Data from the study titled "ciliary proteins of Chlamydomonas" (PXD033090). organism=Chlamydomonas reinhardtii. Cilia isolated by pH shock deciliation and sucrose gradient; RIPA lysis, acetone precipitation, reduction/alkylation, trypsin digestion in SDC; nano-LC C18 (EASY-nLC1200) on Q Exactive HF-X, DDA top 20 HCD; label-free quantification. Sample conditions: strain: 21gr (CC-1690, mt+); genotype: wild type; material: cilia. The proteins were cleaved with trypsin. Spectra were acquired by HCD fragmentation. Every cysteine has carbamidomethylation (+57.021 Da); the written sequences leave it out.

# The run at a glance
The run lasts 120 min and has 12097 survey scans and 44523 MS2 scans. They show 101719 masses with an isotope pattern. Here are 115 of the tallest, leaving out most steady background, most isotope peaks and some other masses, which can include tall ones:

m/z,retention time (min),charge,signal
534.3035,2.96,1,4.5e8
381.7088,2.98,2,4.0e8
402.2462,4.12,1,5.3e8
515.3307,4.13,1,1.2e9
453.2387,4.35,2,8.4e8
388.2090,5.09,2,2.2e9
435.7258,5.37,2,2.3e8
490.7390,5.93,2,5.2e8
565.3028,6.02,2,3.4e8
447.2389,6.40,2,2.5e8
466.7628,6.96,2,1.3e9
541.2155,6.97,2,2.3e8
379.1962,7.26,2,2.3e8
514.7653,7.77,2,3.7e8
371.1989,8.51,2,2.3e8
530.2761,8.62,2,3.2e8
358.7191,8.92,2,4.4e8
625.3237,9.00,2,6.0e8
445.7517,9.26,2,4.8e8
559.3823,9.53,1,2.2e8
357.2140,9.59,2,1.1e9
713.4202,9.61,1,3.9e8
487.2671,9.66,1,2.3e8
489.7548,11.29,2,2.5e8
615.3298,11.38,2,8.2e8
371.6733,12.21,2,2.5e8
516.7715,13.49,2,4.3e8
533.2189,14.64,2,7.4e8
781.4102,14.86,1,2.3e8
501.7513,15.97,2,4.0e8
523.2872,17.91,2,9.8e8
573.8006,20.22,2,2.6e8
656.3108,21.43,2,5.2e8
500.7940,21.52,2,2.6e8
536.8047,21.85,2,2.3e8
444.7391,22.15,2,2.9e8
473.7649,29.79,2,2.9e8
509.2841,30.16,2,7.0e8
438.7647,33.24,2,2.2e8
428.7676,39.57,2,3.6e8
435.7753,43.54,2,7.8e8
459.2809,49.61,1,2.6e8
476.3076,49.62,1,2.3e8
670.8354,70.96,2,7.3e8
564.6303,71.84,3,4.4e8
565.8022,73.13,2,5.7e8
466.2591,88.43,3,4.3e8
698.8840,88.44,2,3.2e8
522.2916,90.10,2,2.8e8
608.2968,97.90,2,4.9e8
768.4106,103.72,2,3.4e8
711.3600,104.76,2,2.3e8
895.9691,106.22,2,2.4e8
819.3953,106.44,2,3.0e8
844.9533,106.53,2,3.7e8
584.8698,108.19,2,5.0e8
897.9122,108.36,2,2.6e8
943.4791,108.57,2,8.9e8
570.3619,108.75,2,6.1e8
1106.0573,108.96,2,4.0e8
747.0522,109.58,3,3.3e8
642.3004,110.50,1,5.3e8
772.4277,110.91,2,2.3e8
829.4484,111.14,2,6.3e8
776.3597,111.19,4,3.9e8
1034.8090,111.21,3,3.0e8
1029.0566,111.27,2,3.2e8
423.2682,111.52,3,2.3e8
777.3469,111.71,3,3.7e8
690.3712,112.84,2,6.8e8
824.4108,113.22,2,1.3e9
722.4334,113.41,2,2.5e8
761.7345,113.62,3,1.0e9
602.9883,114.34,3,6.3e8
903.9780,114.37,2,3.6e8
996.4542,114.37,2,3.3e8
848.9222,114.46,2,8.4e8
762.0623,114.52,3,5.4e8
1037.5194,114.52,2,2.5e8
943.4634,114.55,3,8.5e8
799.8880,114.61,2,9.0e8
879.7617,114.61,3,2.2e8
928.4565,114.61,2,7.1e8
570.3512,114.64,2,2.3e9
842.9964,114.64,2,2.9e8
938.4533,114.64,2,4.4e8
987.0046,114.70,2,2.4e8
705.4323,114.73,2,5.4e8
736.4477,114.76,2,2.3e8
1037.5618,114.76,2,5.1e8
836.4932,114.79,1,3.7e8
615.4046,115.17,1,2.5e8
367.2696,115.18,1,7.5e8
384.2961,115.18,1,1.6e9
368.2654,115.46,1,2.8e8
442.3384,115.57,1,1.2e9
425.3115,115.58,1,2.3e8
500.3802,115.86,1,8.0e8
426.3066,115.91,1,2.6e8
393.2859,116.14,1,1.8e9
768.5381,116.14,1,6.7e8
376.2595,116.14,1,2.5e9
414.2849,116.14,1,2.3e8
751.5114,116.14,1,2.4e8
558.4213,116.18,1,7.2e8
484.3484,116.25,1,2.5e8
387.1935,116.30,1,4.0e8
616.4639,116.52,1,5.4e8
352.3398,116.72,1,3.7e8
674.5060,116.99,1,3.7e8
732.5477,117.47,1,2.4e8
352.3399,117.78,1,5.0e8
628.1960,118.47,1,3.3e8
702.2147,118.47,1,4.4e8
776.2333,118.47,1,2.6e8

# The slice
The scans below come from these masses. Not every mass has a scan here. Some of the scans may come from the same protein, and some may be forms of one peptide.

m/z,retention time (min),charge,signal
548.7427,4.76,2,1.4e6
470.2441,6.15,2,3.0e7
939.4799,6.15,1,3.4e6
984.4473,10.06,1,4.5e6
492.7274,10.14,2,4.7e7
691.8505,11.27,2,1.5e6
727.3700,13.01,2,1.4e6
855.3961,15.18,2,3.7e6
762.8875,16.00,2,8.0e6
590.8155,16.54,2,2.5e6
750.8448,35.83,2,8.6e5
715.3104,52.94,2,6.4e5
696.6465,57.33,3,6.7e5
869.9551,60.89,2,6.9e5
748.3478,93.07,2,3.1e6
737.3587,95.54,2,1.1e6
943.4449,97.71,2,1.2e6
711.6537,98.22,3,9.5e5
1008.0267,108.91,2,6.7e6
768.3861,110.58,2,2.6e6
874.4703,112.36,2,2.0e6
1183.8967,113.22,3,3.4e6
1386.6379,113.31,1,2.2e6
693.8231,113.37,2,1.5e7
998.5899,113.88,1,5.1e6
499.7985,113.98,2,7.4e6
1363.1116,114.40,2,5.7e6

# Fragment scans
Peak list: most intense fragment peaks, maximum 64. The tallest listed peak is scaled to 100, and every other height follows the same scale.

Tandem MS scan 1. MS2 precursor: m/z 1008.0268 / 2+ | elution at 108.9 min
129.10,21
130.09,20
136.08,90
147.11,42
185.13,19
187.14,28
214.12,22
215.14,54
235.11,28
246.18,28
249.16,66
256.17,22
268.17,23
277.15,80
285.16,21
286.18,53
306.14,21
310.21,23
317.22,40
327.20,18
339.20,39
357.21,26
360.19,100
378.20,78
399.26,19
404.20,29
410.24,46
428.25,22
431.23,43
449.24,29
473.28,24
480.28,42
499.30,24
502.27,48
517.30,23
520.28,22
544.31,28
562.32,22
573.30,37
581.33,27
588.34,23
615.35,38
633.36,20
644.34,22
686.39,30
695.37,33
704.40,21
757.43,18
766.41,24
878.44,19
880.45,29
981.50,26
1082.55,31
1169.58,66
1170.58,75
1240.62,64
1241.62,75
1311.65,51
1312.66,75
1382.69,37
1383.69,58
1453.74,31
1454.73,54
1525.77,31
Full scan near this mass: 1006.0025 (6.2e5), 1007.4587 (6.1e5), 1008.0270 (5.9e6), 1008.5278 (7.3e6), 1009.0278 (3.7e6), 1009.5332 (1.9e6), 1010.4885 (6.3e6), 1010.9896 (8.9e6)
Proposed peptide: YLTLAAAAASTTNANTYAVK, probability 99%
From: Uncharacterized protein (CHLRE_09g392867v5, A0A2K3DCH9)
Fragment assignments:
129.10  y1-H2O
130.09  y1-NH3
136.08  Imm-Y
147.11  y1
185.13  int(LA)
187.14  int(LT-CO)
214.12  int(AAA)
215.14  int(LT)
235.11  int(YA)
246.18  y2
249.16  a2
256.17  int(LAA)
268.17  int(TLA-H2O)
277.15  b2
285.16  int(AAAA)
286.18  int(TLA)
317.22  y3
327.20  int(LAAA)
357.21  int(TLAA)
360.19  b3-H2O
378.20  b3
399.26  int(LTLA)
473.28  b4-H2O
480.28  y4
544.31  b5-H2O
562.32  b5
581.33  y5
615.35  b6-H2O
633.36  b6
686.39  b7-H2O
695.37  y6
704.40  b7
766.41  y7
880.45  y8
981.50  y9
1082.55  y10
1169.58  y11
1170.58  y11 13C
1240.62  y12
1241.62  y12 13C
1311.65  y13
1312.66  y13 13C
1382.69  y14
1383.69  y14 13C
1453.74  y15
1454.73  y15 13C

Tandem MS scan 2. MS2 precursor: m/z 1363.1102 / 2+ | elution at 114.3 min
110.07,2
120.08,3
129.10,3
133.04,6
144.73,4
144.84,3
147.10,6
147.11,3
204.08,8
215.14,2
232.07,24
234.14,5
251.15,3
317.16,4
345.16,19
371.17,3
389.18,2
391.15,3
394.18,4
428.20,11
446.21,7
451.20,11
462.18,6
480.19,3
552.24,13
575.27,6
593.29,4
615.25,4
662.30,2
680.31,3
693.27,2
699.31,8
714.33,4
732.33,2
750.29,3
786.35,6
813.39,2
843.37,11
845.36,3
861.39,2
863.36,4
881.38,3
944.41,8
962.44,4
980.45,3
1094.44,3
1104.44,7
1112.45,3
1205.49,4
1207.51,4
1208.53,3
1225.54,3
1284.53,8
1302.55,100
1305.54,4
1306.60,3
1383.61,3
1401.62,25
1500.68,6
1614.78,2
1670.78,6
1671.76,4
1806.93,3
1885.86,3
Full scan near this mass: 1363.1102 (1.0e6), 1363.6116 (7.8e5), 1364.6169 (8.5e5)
Proposed peptide: CAITFSCGGTGLVVPTCTGSFTGCSK, probability 99%
From: Uncharacterized protein (CHLRE_09g392867v5, A0A2K3DCH9)
Fragment assignments:
120.08  Imm-F
129.10  y1-H2O
133.04  a1
147.11  y1
204.08  a2
215.14  int(IT)
232.07  b2
234.14  y2
317.16  a3
345.16  b3
394.18  y3
428.20  b4-H2O
446.21  b4
451.20  y4
552.24  y5
575.27  b5-H2O
662.30  b6-H2O
680.31  b6
699.31  y6
786.35  y7
843.37  y8
944.41  y9
1094.44  b11-H2O
1104.44  y10
1112.45  b11
1205.49  y11
1225.54  b12
1284.53  y12-H2O
1302.55  y12
1306.60  b13-H2O
1383.61  y13-H2O
1401.62  y13
1500.68  y14
1670.78  y16
1885.86  y19

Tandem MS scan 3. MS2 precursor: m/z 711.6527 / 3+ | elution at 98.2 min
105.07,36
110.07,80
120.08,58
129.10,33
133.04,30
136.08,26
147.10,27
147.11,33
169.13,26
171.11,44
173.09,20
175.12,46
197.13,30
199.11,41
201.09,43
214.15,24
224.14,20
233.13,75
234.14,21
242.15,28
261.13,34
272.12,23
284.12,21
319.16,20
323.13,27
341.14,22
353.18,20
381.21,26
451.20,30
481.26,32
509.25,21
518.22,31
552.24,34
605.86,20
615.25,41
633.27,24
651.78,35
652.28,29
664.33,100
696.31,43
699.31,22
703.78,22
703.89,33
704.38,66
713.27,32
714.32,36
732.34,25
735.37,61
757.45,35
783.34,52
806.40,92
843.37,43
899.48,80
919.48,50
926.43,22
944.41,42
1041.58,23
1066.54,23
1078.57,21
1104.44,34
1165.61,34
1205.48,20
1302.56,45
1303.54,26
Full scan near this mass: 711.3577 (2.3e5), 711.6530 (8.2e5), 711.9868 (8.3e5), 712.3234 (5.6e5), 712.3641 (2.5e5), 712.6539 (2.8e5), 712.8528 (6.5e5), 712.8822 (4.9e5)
Against scan 2, this peptide measures about 592.27 Da lighter. The peaks in common include that scan's y4, y5, y6, y8, y9, y10, y11 and y12. Moved by the same mass: that scan's b12 to 633.27 (b7 here).
Proposed peptide: SCGGTGLVVPTCTGSFTGCSK, probability 99%
From: Uncharacterized protein (CHLRE_09g392867v5, A0A2K3DCH9)
Fragment assignments:
120.08  Imm-F
129.10  y1-H2O
133.04  Imm-C(cam)
147.11  y1
234.14  y2
451.20  y4
552.24  y5
615.25  b7-H2O
633.27  b7
651.78  y12++
699.31  y6
714.32  b8-H2O
732.34  b8
843.37  y8
944.41  y9
1104.44  y10
1205.48  y11
1302.56  y12

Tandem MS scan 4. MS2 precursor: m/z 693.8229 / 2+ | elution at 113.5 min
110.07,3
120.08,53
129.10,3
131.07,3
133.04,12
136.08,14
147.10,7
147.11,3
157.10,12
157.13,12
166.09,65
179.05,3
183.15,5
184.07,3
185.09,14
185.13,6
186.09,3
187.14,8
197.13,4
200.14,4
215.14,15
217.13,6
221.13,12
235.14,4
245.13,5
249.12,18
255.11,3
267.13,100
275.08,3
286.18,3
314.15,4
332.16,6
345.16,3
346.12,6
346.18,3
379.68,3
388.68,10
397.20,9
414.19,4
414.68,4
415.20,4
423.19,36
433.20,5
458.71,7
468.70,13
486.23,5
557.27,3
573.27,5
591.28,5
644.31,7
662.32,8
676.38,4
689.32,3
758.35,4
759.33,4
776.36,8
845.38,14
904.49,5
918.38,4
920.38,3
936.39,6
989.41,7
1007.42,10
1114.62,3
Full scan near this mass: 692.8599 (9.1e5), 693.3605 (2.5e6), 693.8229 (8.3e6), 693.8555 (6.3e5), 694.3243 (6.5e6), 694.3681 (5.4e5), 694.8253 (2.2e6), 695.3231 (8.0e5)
Proposed peptide: SPFTGTANCAITF, probability 99%
From: Uncharacterized protein (CHLRE_09g392867v5, A0A2K3DCH9)
Fragment assignments:
120.08  Imm-F
133.04  Imm-C(cam)
157.10  a2
157.13  int(AI-CO)
166.09  y1
185.09  b2
185.13  int(AI)
186.09  int(AN)
187.14  int(IT-CO)
197.13  int(IT-H2O)
215.14  int(IT)
217.13  int(PF-CO)
245.13  int(PF)
249.12  y2-H2O
267.13  y2
275.08  int(NC)
286.18  int(AIT)
314.15  b3-H2O
332.16  b3
345.16  int(CAI)
346.12  int(ANC)
346.18  int(PFT)
415.20  b4-H2O
433.20  b4
573.27  b6-H2O
591.28  b6
644.31  b7-H2O
662.32  b7
758.35  b8-H2O
759.33  b8-NH3
776.36  b8
918.38  b9-H2O
936.39  b9
989.41  b10-H2O
1007.42  b10

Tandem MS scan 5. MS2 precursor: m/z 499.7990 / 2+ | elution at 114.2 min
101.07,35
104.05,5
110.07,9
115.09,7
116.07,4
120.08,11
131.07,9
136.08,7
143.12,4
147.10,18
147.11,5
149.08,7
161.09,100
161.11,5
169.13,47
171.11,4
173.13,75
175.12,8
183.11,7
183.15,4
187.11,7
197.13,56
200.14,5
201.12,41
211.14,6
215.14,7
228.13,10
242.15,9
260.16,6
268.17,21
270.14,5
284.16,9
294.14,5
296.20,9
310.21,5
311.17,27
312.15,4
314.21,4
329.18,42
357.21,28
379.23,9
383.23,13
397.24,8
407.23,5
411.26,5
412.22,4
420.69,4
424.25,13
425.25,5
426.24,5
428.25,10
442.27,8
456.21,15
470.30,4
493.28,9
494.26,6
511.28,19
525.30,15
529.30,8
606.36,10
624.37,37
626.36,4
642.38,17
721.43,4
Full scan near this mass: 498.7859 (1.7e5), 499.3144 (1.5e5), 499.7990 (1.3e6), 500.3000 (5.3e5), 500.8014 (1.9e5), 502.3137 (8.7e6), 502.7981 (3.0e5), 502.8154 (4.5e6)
Proposed peptide: SLQVTLPVAA, probability 99%
From: Uncharacterized protein (CHLRE_09g392867v5, A0A2K3DCH9)
Fragment assignments:
101.07  Imm-Q
143.12  int(VA-CO)
161.09  y2
169.13  int(PV-CO)
171.11  int(VA)
173.13  a2
183.11  b2-H2O
183.15  int(LP-CO)
197.13  int(PV)
200.14  int(QV-CO)
201.12  b2
211.14  int(LP)
215.14  int(TL)
228.13  int(QV)
242.15  y3-H2O
260.16  y3
268.17  int(PVA)
296.20  int(VTL-H2O)
310.21  int(LPV)
311.17  b3-H2O
312.15  b3-NH3
314.21  int(VTL)
329.18  b3
357.21  y4
411.26  int(VTLP)
428.25  b4
442.27  int(LQVT)
470.30  y5
511.28  b5-H2O
529.30  b5
624.37  b6-H2O
642.38  b6
721.43  b7-H2O

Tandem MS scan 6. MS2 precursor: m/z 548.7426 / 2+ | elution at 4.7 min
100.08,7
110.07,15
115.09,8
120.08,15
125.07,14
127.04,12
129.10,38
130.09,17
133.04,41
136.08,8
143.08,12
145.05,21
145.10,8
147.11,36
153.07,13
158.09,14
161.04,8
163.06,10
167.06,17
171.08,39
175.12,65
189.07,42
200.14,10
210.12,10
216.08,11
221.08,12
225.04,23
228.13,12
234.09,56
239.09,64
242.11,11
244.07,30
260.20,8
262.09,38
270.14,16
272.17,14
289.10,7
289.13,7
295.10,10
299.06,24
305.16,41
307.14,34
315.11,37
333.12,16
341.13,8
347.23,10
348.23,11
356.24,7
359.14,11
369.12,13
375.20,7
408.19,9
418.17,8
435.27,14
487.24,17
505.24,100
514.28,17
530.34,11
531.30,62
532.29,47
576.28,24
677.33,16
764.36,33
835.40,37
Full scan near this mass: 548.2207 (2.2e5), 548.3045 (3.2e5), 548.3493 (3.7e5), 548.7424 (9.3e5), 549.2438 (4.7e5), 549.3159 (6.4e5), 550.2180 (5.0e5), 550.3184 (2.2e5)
Proposed peptide: CTASTAPTCK, probability 99%
From: Uncharacterized protein (CHLRE_09g392867v5, A0A2K3DCH9)
Fragment assignments:
129.10  y1-H2O
130.09  y1-NH3
133.04  a1
147.11  y1
234.09  a2
244.07  b2-H2O
262.09  b2
270.14  int(TAP)
307.14  y2
315.11  b3-H2O
333.12  b3
341.13  int(PTC-H2O)
359.14  int(PTC)
408.19  y3
487.24  y4-H2O
505.24  y4
576.28  y5
677.33  y6
764.36  y7
835.40  y8

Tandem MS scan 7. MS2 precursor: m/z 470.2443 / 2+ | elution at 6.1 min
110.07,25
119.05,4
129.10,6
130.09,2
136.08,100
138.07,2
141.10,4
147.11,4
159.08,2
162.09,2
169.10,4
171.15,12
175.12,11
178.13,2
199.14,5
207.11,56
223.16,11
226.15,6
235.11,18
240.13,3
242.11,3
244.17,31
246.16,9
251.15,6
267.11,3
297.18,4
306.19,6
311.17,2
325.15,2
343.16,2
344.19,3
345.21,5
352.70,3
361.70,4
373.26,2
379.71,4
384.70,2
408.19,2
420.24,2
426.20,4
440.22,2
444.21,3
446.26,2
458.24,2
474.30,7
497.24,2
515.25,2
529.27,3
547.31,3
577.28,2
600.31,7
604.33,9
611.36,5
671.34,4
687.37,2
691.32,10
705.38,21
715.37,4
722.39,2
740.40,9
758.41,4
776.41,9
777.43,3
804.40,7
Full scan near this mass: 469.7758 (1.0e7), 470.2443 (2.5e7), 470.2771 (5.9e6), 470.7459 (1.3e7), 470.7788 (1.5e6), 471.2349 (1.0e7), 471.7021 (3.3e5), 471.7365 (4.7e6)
Proposed peptide: YATGTTTPK, probability 99%
From: Uncharacterized protein (CHLRE_09g392867v5, A0A2K3DCH9)
Fragment assignments:
129.10  y1-H2O
130.09  y1-NH3
136.08  Imm-Y
147.11  y1
159.08  int(TG)
207.11  a2
226.15  y2-H2O
235.11  b2
244.17  y2
344.19  y7-H2O++
345.21  y3
379.71  y8-H2O++
446.26  y4
547.31  y5
604.33  y6
687.37  y7-H2O
705.38  y7
758.41  y8-H2O
776.41  y8

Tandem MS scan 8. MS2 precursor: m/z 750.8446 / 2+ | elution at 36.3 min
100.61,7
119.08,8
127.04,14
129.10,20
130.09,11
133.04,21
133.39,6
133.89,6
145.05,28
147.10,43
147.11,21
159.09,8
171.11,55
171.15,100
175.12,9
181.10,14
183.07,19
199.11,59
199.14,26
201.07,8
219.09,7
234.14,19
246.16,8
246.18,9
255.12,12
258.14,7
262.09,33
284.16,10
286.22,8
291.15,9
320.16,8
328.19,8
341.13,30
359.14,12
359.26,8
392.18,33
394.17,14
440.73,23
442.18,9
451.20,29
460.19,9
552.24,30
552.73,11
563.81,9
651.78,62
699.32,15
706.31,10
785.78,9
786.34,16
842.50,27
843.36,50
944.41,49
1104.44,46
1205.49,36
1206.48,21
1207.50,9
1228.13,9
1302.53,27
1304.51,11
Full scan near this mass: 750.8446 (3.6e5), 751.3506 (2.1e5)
Compared with scan 3, the neutral mass is about 632.26 Da lighter. The peaks in common include that scan's y4, y5, y6, y8, y9, y10, y11 and y12++.
Proposed peptide: VVPTCTGSFTGCSK, probability 99%
From: Uncharacterized protein (CHLRE_09g392867v5, A0A2K3DCH9)
Fragment assignments:
129.10  y1-H2O
130.09  y1-NH3
133.04  Imm-C(cam)
147.11  y1
171.11  int(PT-CO)
171.15  a2
181.10  int(PT-H2O)
199.11  int(PT)
199.14  b2
234.14  y2
262.09  int(TC)
341.13  int(PTC-H2O)
359.14  int(PTC)
394.17  y3
451.20  y4
552.24  y5
552.73  y10++
651.78  y12++
699.32  y6
786.34  y7
843.36  y8
944.41  y9
1104.44  y10
1205.49  y11

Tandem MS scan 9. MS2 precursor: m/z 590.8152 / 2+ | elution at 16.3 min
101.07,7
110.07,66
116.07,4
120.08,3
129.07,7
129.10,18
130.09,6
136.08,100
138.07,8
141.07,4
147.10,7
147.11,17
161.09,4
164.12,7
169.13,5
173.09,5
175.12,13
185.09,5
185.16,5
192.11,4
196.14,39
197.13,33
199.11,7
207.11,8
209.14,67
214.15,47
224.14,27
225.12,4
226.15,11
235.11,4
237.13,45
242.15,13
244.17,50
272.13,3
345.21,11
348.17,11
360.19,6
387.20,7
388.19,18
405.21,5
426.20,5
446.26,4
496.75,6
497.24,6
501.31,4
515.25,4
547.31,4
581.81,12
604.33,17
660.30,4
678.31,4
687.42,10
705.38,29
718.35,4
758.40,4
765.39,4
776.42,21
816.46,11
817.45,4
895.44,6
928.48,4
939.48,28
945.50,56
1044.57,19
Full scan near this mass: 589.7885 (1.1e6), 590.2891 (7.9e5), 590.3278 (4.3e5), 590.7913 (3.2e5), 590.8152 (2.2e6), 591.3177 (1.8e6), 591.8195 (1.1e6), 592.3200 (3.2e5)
Relative to scan 7, this peptide measures about 241.14 Da heavier. The peaks in common include scan 7's y1, y2, y3, y4, y5, y6, y7 and y8.
Proposed peptide: QLYATGTTTPK, probability 99%
From: Uncharacterized protein (CHLRE_09g392867v5, A0A2K3DCH9)
Fragment assignments:
101.07  a1
129.10  y1-H2O
130.09  y1-NH3
136.08  Imm-Y
147.11  y1
173.09  int(AT)
199.11  int(TP)
207.11  int(YA-CO)
214.15  a2
224.14  b2-H2O
225.12  b2-NH3
226.15  y2-H2O
235.11  int(YA)
242.15  b2
244.17  y2
345.21  y3
387.20  b3-H2O
388.19  b3-NH3
405.21  b3
446.26  y4
547.31  y5
581.81  precursor-H2O++
604.33  y6
705.38  y7
758.40  y8-H2O
776.42  y8
939.48  y9

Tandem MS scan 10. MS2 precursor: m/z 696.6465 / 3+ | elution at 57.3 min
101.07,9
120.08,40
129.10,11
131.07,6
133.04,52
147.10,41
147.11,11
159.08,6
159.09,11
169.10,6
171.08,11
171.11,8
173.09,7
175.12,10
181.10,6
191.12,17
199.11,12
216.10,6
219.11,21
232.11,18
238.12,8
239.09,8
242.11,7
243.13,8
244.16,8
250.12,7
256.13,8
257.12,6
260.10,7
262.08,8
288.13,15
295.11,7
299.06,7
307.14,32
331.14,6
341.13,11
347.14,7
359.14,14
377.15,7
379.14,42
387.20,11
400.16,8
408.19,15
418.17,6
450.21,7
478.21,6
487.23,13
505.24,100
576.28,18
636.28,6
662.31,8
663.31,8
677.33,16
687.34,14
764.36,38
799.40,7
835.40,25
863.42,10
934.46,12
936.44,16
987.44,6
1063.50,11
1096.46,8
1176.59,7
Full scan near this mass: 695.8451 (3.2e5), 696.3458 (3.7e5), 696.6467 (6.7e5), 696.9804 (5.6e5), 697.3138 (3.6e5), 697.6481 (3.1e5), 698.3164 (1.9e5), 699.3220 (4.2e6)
Compared with scan 6, this peptide measures about 991.45 Da heavier. Shared peaks include that scan's y1, y2, y3, y4, y5, y6, y7 and y8.
Proposed peptide: FACVSATGPTCTASTAPTCK, probability 99%
From: Uncharacterized protein (CHLRE_09g392867v5, A0A2K3DCH9)
Fragment assignments:
120.08  Imm-F
129.10  y1-H2O
133.04  Imm-C(cam)
147.11  y1
159.08  int(SA)
169.10  int(AP)
171.11  int(PT-CO)
173.09  int(AT)
181.10  int(PT-H2O)
191.12  a2
199.11  int(PT)
219.11  b2
238.12  int(TGP-H2O)
256.13  int(TGP)
262.08  int(TC)
307.14  y2
331.14  int(ACV)
341.13  int(PTC-H2O)
347.14  int(CVS)
359.14  int(PTC)
379.14  b3
408.19  y3
418.17  int(ACVS)
478.21  b4
487.23  y4-H2O
505.24  y4
576.28  y5
636.28  b6
677.33  y6
764.36  y7
835.40  y8
936.44  y9

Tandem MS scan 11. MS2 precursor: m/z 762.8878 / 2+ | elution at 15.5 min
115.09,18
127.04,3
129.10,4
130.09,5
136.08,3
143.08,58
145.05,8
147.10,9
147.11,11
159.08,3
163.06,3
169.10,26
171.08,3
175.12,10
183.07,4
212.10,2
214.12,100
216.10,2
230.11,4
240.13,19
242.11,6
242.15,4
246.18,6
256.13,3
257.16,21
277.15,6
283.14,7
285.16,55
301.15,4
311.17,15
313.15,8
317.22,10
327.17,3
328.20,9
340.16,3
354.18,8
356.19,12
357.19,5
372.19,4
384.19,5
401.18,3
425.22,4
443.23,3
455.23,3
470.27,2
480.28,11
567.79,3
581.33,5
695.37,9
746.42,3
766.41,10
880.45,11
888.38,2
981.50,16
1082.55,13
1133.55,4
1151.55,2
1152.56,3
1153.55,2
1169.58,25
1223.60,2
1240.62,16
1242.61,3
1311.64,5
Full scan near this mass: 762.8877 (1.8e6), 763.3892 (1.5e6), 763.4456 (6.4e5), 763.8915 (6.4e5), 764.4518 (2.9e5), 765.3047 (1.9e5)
Against scan 1, the neutral mass is about 490.28 Da lighter. The peaks in common include that scan's y6, y7, y8, y9, y10, y11, y12 and y13. Shifted by that mass: that scan's b6 to 143.08 (b2 here), b7 to 214.12 (b3 here).
Proposed peptide: AAAAASTTNANTYAVK, probability 99%
From: Uncharacterized protein (CHLRE_09g392867v5, A0A2K3DCH9)
Fragment assignments:
115.09  a2
129.10  y1-H2O
130.09  y1-NH3
136.08  Imm-Y
143.08  b2
147.11  y1
159.08  int(AS)
212.10  int(AAS-H2O)
214.12  b3
216.10  int(TN)
230.11  int(AAS)
246.18  y2
257.16  a4
285.16  b4
301.15  int(AAAS)
317.22  y3
328.20  a5
356.19  b5
401.18  int(TNAN)
425.22  b6-H2O
443.23  b6
480.28  y4
581.33  y5
695.37  y6
766.41  y7
880.45  y8
981.50  y9
1082.55  y10
1152.56  y11-NH3
1169.58  y11
1223.60  y12-NH3
1240.62  y12
1311.64  y13

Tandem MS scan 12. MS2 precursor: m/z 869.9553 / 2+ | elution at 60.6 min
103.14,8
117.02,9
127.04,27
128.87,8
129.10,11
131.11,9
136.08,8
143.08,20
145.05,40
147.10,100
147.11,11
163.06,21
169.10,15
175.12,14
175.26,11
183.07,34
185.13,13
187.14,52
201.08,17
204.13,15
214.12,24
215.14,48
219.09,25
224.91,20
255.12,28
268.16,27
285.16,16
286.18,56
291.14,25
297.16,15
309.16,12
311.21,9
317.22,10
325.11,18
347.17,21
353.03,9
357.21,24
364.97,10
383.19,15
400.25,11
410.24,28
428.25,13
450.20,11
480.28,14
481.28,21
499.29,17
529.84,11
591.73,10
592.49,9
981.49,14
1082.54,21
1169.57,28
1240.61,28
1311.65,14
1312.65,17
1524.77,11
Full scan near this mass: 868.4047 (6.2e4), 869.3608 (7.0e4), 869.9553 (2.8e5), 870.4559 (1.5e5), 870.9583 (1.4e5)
Compared with scan 11, this peptide measures about 214.13 Da heavier. Shared peaks include scan 11's y1, y3, y4, y9, y10, y11, y12 and y13. Shifted by that mass: that scan's b2 to 357.21 (b4 here), b3 to 428.25 (b5 here), b4 to 499.29 (b6 here).
Proposed peptide: TLAAAAASTTNANTYAVK, probability 99%
From: Uncharacterized protein (CHLRE_09g392867v5, A0A2K3DCH9)
Fragment assignments:
129.10  y1-H2O
136.08  Imm-Y
147.11  y1
187.14  a2
214.12  int(AAA)
215.14  b2
268.16  b3-H2O
285.16  int(AAAA)
286.18  b3
317.22  y3
357.21  b4
400.25  a5
410.24  b5-H2O
428.25  b5
450.20  int(ANTY)
480.28  y4
481.28  b6-H2O
499.29  b6
981.49  y9
1082.54  y10
1169.57  y11
1240.61  y12
1311.65  y13
1312.65  y13 13C
1524.77  y16

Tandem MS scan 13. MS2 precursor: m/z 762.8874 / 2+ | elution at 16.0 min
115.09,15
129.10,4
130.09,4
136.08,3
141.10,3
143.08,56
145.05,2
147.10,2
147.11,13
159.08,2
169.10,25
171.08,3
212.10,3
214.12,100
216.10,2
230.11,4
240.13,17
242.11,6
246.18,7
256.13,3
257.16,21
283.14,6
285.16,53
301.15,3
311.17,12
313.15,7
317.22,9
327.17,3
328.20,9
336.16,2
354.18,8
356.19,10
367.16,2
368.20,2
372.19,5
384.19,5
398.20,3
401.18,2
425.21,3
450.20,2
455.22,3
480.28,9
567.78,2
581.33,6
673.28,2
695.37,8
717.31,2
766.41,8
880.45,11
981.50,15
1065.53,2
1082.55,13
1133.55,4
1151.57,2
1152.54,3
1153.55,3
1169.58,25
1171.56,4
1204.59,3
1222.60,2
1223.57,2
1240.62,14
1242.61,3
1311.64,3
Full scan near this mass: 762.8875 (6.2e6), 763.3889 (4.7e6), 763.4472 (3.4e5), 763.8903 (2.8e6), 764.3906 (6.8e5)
Same precursor as scan 11. The peaks in common include that scan's y5, y6, y7, y8, y9, y10, y11 and y12.
Proposed peptide: AAAAASTTNANTYAVK, probability 99%
From: Uncharacterized protein (CHLRE_09g392867v5, A0A2K3DCH9)
Fragment assignments:
115.09  a2
129.10  y1-H2O
130.09  y1-NH3
136.08  Imm-Y
143.08  b2
147.11  y1
159.08  int(AS)
212.10  int(AAS-H2O)
214.12  b3
216.10  int(TN)
230.11  int(AAS)
246.18  y2
257.16  a4
285.16  b4
301.15  int(AAAS)
317.22  y3
328.20  a5
336.16  int(TYA)
356.19  b5
401.18  int(TNAN)
425.21  b6-H2O
450.20  int(ANTY)
480.28  y4
581.33  y5
695.37  y6
766.41  y7
880.45  y8
981.50  y9
1065.53  y10-NH3
1082.55  y10
1151.57  y11-H2O
1152.54  y11-NH3
1153.55  y11-NH3 13C
1169.58  y11
1222.60  y12-H2O
1240.62  y12

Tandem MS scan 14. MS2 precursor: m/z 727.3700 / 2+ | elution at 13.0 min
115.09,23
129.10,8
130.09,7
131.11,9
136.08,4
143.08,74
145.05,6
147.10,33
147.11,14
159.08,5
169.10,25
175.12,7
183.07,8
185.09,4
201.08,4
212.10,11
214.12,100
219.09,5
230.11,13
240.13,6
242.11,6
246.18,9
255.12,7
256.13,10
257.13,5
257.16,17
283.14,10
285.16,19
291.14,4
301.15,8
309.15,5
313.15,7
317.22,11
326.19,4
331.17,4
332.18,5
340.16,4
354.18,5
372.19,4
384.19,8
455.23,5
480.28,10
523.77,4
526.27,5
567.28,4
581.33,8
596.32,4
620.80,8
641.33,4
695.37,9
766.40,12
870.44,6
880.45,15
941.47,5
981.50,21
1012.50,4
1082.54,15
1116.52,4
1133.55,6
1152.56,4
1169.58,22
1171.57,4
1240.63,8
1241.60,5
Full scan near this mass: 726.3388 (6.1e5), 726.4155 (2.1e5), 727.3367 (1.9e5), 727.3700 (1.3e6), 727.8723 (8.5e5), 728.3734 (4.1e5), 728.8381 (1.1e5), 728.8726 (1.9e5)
Relative to scan 13, the neutral mass is about 71.03 Da lighter. Recurring here: scan 13's y5, y6, y7, y8, y9, y10, y11 and y12.
Proposed peptide: AAAASTTNANTYAVK, probability 99%
From: Uncharacterized protein (CHLRE_09g392867v5, A0A2K3DCH9)
Fragment assignments:
115.09  a2
129.10  y1-H2O
130.09  y1-NH3
136.08  Imm-Y
143.08  b2
147.11  y1
159.08  int(AS)
212.10  int(AAS-H2O)
214.12  b3
230.11  int(AAS)
246.18  y2
257.16  a4
285.16  b4
301.15  int(AAAS)
317.22  y3
354.18  b5-H2O
372.19  b5
480.28  y4
581.33  y5
695.37  y6
766.40  y7
880.45  y8
981.50  y9
1082.54  y10
1152.56  y11-NH3
1169.58  y11
1240.63  y12

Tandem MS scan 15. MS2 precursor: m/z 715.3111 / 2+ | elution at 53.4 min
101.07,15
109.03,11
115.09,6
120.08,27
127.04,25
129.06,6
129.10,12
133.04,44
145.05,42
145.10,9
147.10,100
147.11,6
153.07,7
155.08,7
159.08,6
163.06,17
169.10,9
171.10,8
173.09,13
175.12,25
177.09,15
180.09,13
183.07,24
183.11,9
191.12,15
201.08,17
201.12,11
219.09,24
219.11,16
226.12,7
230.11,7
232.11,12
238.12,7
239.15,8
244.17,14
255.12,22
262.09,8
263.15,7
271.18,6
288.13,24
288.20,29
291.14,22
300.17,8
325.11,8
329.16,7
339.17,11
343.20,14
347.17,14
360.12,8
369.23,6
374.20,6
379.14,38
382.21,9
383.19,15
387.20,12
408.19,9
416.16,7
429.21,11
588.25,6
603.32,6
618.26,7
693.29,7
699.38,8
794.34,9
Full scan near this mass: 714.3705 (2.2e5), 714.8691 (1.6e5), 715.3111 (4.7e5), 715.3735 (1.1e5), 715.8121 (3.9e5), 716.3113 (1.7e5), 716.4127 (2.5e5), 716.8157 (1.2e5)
Against scan 10, this peptide measures about 658.31 Da lighter. Recurring here: that scan's b2 and b3. Shifted by that mass: scan 10's y8 to 177.09 (y2 here).
Proposed peptide: FACVSATGPTCTAS, probability 65%
From: Uncharacterized protein (CHLRE_09g392867v5, A0A2K3DCH9), if the peptide is right
Fragment assignments:
120.08  Imm-F
133.04  Imm-C(cam)
159.08  y2-H2O
177.09  y2
191.12  a2
219.11  b2
379.14  b3
618.26  b6-H2O
693.29  y7
794.34  b8

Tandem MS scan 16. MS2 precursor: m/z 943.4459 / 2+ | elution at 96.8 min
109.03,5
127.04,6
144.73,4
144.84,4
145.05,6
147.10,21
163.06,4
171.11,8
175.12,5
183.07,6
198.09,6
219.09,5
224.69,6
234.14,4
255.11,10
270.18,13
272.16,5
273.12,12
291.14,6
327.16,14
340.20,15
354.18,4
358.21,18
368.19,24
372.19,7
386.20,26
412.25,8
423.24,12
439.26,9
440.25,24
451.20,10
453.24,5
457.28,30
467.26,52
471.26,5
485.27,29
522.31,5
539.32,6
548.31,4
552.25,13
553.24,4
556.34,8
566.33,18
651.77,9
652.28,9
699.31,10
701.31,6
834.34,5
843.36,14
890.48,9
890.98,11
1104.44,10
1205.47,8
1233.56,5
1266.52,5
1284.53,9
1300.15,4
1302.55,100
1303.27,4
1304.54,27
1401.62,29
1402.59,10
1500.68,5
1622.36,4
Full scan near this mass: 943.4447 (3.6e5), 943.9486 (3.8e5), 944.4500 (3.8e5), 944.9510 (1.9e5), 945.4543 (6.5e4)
Against scan 3, this peptide measures about 247.06 Da lighter. The peaks in common include that scan's y4, y5, y6, y8, y10, y11, y12 and y12++. Moved by the same mass: scan 3's b7 to 386.20 (b5 here), b8 to 485.27 (b6 here).
Proposed peptide: GGTGLVVPTCTGSFTGCSK, probability 99%
From: Uncharacterized protein (CHLRE_09g392867v5, A0A2K3DCH9)
Fragment assignments:
171.11  int(GL)
198.09  b3-H2O
234.14  y2
255.11  b4-H2O
270.18  int(GLV)
272.16  int(TGL)
273.12  b4
358.21  a5
368.19  b5-H2O
386.20  b5
451.20  y4
457.28  a6
467.26  b6-H2O
485.27  b6
552.25  y5
566.33  b7-H2O
651.77  y12++
652.28  y12++ 13C
699.31  y6
701.31  y13++
843.36  y8
1104.44  y10
1205.47  y11
1284.53  y12-H2O
1302.55  y12
1401.62  y13
1500.68  y14

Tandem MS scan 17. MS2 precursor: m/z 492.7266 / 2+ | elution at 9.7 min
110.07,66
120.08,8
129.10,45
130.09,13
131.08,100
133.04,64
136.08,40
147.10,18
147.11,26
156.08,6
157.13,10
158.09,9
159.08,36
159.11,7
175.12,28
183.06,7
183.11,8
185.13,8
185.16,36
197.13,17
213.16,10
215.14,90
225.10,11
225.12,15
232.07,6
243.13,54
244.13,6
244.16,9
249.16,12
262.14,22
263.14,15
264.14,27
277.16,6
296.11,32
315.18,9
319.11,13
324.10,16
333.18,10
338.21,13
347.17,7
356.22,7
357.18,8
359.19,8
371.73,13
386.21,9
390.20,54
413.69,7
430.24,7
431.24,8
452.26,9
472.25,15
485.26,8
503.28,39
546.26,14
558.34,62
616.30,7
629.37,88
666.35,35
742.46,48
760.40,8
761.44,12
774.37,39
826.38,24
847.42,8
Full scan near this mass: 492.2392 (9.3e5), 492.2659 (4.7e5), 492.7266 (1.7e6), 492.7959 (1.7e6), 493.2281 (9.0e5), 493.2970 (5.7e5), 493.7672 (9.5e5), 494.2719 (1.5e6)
Proposed peptide: SACYLGADK, probability 99%
From: Uncharacterized protein (CHLRE_09g392867v5, A0A2K3DCH9)
Fragment assignments:
129.10  y1-H2O
130.09  y1-NH3
131.08  a2
133.04  Imm-C(cam)
136.08  Imm-Y
147.11  y1
159.08  b2
262.14  y2
319.11  b3
333.18  y3
357.18  int(LGAD)
390.20  y4
413.69  y7++
503.28  y5
666.35  y6
826.38  y7

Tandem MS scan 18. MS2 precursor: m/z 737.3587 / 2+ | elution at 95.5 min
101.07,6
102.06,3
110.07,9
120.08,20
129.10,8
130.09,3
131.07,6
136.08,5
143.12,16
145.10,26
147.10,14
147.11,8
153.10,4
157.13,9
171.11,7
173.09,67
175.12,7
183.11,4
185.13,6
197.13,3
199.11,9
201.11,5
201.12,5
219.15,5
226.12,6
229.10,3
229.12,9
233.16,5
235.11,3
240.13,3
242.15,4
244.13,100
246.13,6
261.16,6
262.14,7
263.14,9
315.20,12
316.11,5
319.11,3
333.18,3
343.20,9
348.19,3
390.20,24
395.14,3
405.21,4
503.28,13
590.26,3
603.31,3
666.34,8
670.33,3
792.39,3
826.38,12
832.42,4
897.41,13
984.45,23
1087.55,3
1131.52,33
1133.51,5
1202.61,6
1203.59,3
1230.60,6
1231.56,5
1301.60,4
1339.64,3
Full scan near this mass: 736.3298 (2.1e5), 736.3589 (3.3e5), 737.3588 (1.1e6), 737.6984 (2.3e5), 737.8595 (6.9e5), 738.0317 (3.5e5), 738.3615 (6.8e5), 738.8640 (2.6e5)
Compared with scan 17, the neutral mass is about 489.26 Da heavier. Shared peaks include scan 17's y1, y2, y3, y4, y5, y6 and y7.
Proposed peptide: TAAVFSACYLGADK, probability 99%
From: Uncharacterized protein (CHLRE_09g392867v5, A0A2K3DCH9)
Fragment assignments:
120.08  Imm-F
129.10  y1-H2O
130.09  y1-NH3
136.08  Imm-Y
143.12  int(AV-CO)
145.10  a2
147.11  y1
171.11  int(AV)
173.09  b2
226.12  b3-H2O
235.11  int(FS)
242.15  int(AAV)
244.13  b3
262.14  y2
315.20  a4
319.11  int(SAC)
333.18  y3
343.20  b4
390.20  y4
395.14  int(ACY)
405.21  int(AVFS)
503.28  y5
666.34  y6
826.38  y7
897.41  y8
984.45  y9
1131.52  y10

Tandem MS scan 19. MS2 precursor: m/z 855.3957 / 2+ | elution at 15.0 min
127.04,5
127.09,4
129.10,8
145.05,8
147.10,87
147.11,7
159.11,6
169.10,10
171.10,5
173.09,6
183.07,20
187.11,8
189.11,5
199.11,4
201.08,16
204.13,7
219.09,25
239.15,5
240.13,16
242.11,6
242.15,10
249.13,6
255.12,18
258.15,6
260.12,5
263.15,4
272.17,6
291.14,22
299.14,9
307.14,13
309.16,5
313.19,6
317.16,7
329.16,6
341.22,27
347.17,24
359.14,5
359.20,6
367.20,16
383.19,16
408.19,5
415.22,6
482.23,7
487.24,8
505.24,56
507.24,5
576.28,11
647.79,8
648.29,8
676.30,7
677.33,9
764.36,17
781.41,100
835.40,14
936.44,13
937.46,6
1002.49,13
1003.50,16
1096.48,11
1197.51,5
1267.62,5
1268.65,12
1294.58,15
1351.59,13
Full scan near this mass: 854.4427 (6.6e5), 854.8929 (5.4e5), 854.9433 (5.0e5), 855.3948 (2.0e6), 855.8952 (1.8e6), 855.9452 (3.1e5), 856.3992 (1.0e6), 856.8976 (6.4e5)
Against scan 10, this peptide measures about 378.14 Da lighter. The peaks in common include that scan's y2, y3, y4, y5, y6, y7, y8 and y9. Moved by the same mass: scan 10's b6 to 258.15 (b3 here).
Proposed peptide: VSATGPTCTASTAPTCK, probability 99%
From: Uncharacterized protein (CHLRE_09g392867v5, A0A2K3DCH9)
Fragment assignments:
129.10  y1-H2O
147.11  y1
159.11  a2
169.10  b2-H2O
187.11  b2
240.13  b3-H2O
242.11  int(SAT-H2O)
258.15  b3
260.12  int(SAT)
307.14  y2
359.14  int(PTC)
359.20  b4
408.19  y3
487.24  y4-H2O
505.24  y4
576.28  y5
647.79  y12++
648.29  y12++ 13C
676.30  y13++
677.33  y6
764.36  y7
835.40  y8
936.44  y9
1096.48  y10
1197.51  y11
1294.58  y12
1351.59  y13

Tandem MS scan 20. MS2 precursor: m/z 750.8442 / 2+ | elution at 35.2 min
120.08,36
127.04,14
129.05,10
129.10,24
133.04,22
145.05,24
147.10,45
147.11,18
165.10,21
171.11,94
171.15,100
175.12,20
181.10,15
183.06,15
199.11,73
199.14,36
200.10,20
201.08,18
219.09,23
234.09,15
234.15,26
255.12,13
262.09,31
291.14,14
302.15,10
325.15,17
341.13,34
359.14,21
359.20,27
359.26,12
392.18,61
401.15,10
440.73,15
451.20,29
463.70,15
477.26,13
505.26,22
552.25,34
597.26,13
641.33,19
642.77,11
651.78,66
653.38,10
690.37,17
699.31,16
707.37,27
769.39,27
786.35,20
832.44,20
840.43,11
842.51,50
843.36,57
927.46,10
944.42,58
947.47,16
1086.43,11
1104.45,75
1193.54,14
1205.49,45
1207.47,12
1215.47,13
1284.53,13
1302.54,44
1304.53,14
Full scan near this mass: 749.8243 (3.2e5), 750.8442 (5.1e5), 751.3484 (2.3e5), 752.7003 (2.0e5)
Same precursor as scan 8. Recurring here: scan 8's y5, y6, y7, y8, y9, y10, y11 and y12++.
Proposed peptide: VVPTCTGSFTGCSK, probability 99%
From: Uncharacterized protein (CHLRE_09g392867v5, A0A2K3DCH9)
Fragment assignments:
120.08  Imm-F
129.10  y1-H2O
133.04  Imm-C(cam)
147.11  y1
171.11  int(PT-CO)
171.15  a2
181.10  int(PT-H2O)
199.11  int(PT)
199.14  b2
234.09  int(TC-CO)
234.15  y2
262.09  int(TC)
341.13  int(PTC-H2O)
359.14  int(PTC)
451.20  y4
463.70  y9-H2O++
552.25  y5
642.77  y12-H2O++
651.78  y12++
699.31  y6
786.35  y7
843.36  y8
944.42  y9
1086.43  y10-H2O
1104.45  y10
1205.49  y11
1284.53  y12-H2O
1302.54  y12

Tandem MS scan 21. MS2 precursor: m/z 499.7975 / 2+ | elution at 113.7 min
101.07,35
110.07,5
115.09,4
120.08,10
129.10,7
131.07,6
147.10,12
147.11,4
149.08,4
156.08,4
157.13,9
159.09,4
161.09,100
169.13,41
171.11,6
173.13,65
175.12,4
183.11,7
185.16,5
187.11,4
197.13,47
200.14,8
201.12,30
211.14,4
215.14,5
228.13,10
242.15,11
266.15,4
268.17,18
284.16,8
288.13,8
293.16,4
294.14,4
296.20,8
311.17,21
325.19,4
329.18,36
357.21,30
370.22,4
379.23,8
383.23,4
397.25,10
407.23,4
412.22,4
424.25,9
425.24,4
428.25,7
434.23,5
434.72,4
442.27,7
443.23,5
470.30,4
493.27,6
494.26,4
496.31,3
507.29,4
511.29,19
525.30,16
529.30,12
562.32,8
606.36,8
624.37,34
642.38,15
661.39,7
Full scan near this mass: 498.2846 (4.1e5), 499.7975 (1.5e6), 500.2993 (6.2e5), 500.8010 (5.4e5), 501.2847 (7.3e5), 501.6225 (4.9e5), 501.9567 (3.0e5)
Same precursor as scan 5. Shared peaks include scan 5's b2, b3, b4, b5, b6, y2, y4 and y5.
Proposed peptide: SLQVTLPVAA, probability 99%
From: Uncharacterized protein (CHLRE_09g392867v5, A0A2K3DCH9)
Fragment assignments:
101.07  Imm-Q
161.09  y2
169.13  int(PV-CO)
171.11  int(VA)
173.13  a2
183.11  b2-H2O
197.13  int(PV)
200.14  int(QV-CO)
201.12  b2
211.14  int(LP)
215.14  int(TL)
228.13  int(QV)
242.15  y3-H2O
268.17  int(PVA)
311.17  b3-H2O
329.18  b3
357.21  y4
428.25  b4
442.27  int(LQVT)
470.30  y5
511.29  b5-H2O
529.30  b5
624.37  b6-H2O
642.38  b6

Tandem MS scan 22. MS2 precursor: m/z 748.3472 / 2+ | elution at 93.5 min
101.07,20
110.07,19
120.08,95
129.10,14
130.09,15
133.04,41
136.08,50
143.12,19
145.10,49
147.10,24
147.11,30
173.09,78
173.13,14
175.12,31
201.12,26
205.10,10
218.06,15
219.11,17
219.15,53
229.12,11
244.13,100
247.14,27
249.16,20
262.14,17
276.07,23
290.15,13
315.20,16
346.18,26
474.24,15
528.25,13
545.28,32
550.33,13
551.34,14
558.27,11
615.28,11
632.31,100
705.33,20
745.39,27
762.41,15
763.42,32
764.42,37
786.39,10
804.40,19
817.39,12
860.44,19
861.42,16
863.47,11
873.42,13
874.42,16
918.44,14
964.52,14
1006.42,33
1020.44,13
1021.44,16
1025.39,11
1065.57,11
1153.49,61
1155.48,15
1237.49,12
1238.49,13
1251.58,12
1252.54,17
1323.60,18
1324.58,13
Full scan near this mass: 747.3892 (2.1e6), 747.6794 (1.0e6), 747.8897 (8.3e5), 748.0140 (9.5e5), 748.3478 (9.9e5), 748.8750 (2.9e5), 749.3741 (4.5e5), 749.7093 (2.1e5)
Proposed peptide: TAAVFSACYLGADK with a sodium ion in place of a proton (+21.982 Da) (unlocalised), probability 40%
From: Uncharacterized protein (CHLRE_09g392867v5, A0A2K3DCH9), if the peptide is right
Fragment assignments:
120.08  Imm-F
129.10  y1-H2O
130.09  y1-NH3
133.04  Imm-C(cam)
136.08  Imm-Y
145.10  a2
147.11  y1
173.09  b2
244.13  b3
1006.42  y9
1153.49  y10
1323.60  y12

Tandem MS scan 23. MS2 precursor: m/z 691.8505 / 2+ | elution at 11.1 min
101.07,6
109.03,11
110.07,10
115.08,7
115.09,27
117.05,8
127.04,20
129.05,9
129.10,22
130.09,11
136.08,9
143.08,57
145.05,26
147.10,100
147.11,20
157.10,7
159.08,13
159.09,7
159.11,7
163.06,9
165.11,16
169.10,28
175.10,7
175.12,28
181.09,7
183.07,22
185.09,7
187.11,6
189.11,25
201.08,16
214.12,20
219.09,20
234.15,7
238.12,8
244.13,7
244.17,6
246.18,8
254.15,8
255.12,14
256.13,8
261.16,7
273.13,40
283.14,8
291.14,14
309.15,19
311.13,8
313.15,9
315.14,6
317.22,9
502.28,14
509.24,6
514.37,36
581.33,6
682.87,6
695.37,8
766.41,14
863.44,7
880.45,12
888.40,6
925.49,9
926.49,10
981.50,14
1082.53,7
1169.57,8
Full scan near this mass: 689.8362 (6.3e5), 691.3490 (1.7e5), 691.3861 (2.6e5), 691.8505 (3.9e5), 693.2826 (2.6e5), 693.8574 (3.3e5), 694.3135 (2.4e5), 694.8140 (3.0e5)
Compared with scan 14, this peptide measures about 71.04 Da lighter. The peaks in common include that scan's y3, y5, y6, y7, y8, y9, y10 and y11.
Proposed peptide: AAASTTNANTYAVK, probability 99%
From: Uncharacterized protein (CHLRE_09g392867v5, A0A2K3DCH9)
Fragment assignments:
115.09  a2
129.10  y1-H2O
130.09  y1-NH3
136.08  Imm-Y
143.08  b2
147.11  y1
214.12  b3
246.18  y2
283.14  b4-H2O
317.22  y3
581.33  y5
695.37  y6
766.41  y7
863.44  y8-NH3
880.45  y8
981.50  y9
1082.53  y10
1169.57  y11

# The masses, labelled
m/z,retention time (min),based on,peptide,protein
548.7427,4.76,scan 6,CTASTAPTCK,Uncharacterized protein (A0A2K3DCH9)
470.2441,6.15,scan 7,YATGTTTPK,Uncharacterized protein (A0A2K3DCH9)
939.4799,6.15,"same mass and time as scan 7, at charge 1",YATGTTTPK,Uncharacterized protein (A0A2K3DCH9)
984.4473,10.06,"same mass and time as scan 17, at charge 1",SACYLGADK,Uncharacterized protein (A0A2K3DCH9)
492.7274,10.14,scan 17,SACYLGADK,Uncharacterized protein (A0A2K3DCH9)
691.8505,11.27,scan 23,AAASTTNANTYAVK,Uncharacterized protein (A0A2K3DCH9)
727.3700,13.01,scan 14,AAAASTTNANTYAVK,Uncharacterized protein (A0A2K3DCH9)
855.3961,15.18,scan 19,VSATGPTCTASTAPTCK,Uncharacterized protein (A0A2K3DCH9)
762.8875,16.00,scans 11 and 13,AAAAASTTNANTYAVK,Uncharacterized protein (A0A2K3DCH9)
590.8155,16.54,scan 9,QLYATGTTTPK,Uncharacterized protein (A0A2K3DCH9)
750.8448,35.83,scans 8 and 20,VVPTCTGSFTGCSK,Uncharacterized protein (A0A2K3DCH9)
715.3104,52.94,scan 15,FACVSATGPTCTAS (uncertain),"Uncharacterized protein (A0A2K3DCH9), if the peptide is right"
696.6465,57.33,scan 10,FACVSATGPTCTASTAPTCK,Uncharacterized protein (A0A2K3DCH9)
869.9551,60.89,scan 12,TLAAAAASTTNANTYAVK,Uncharacterized protein (A0A2K3DCH9)
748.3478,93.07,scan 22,TAAVFSACYLGADK with a sodium ion in place of a proton (+21.982 Da) (unlocalised) (only a guess),"Uncharacterized protein (A0A2K3DCH9), if the peptide is right"
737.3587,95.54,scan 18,TAAVFSACYLGADK,Uncharacterized protein (A0A2K3DCH9)
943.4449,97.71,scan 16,GGTGLVVPTCTGSFTGCSK,Uncharacterized protein (A0A2K3DCH9)
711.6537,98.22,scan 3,SCGGTGLVVPTCTGSFTGCSK,Uncharacterized protein (A0A2K3DCH9)
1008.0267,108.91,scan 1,YLTLAAAAASTTNANTYAVK,Uncharacterized protein (A0A2K3DCH9)
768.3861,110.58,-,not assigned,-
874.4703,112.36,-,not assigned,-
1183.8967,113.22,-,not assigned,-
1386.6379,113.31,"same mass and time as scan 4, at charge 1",SPFTGTANCAITF,Uncharacterized protein (A0A2K3DCH9)
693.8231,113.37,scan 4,SPFTGTANCAITF,Uncharacterized protein (A0A2K3DCH9)
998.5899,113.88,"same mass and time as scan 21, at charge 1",SLQVTLPVAA,Uncharacterized protein (A0A2K3DCH9)
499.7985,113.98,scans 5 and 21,SLQVTLPVAA,Uncharacterized protein (A0A2K3DCH9)
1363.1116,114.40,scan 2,CAITFSCGGTGLVVPTCTGSFTGCSK,Uncharacterized protein (A0A2K3DCH9)

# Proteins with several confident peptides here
- Scans 1, 2, 3, 4, 5, 6, 7, 8, 9, 10, 11, 12, 13, 14, 16, 17, 18, 19, 20, 21 and 23: 18 peptides of Uncharacterized protein (CHLRE_09g392867v5, A0A2K3DCH9). These scans cover residues 2090-2143, 2253-2262, 2279-2303 and 2307-2326 of its 4389 residues. Scans 15 and 22 may belong here too.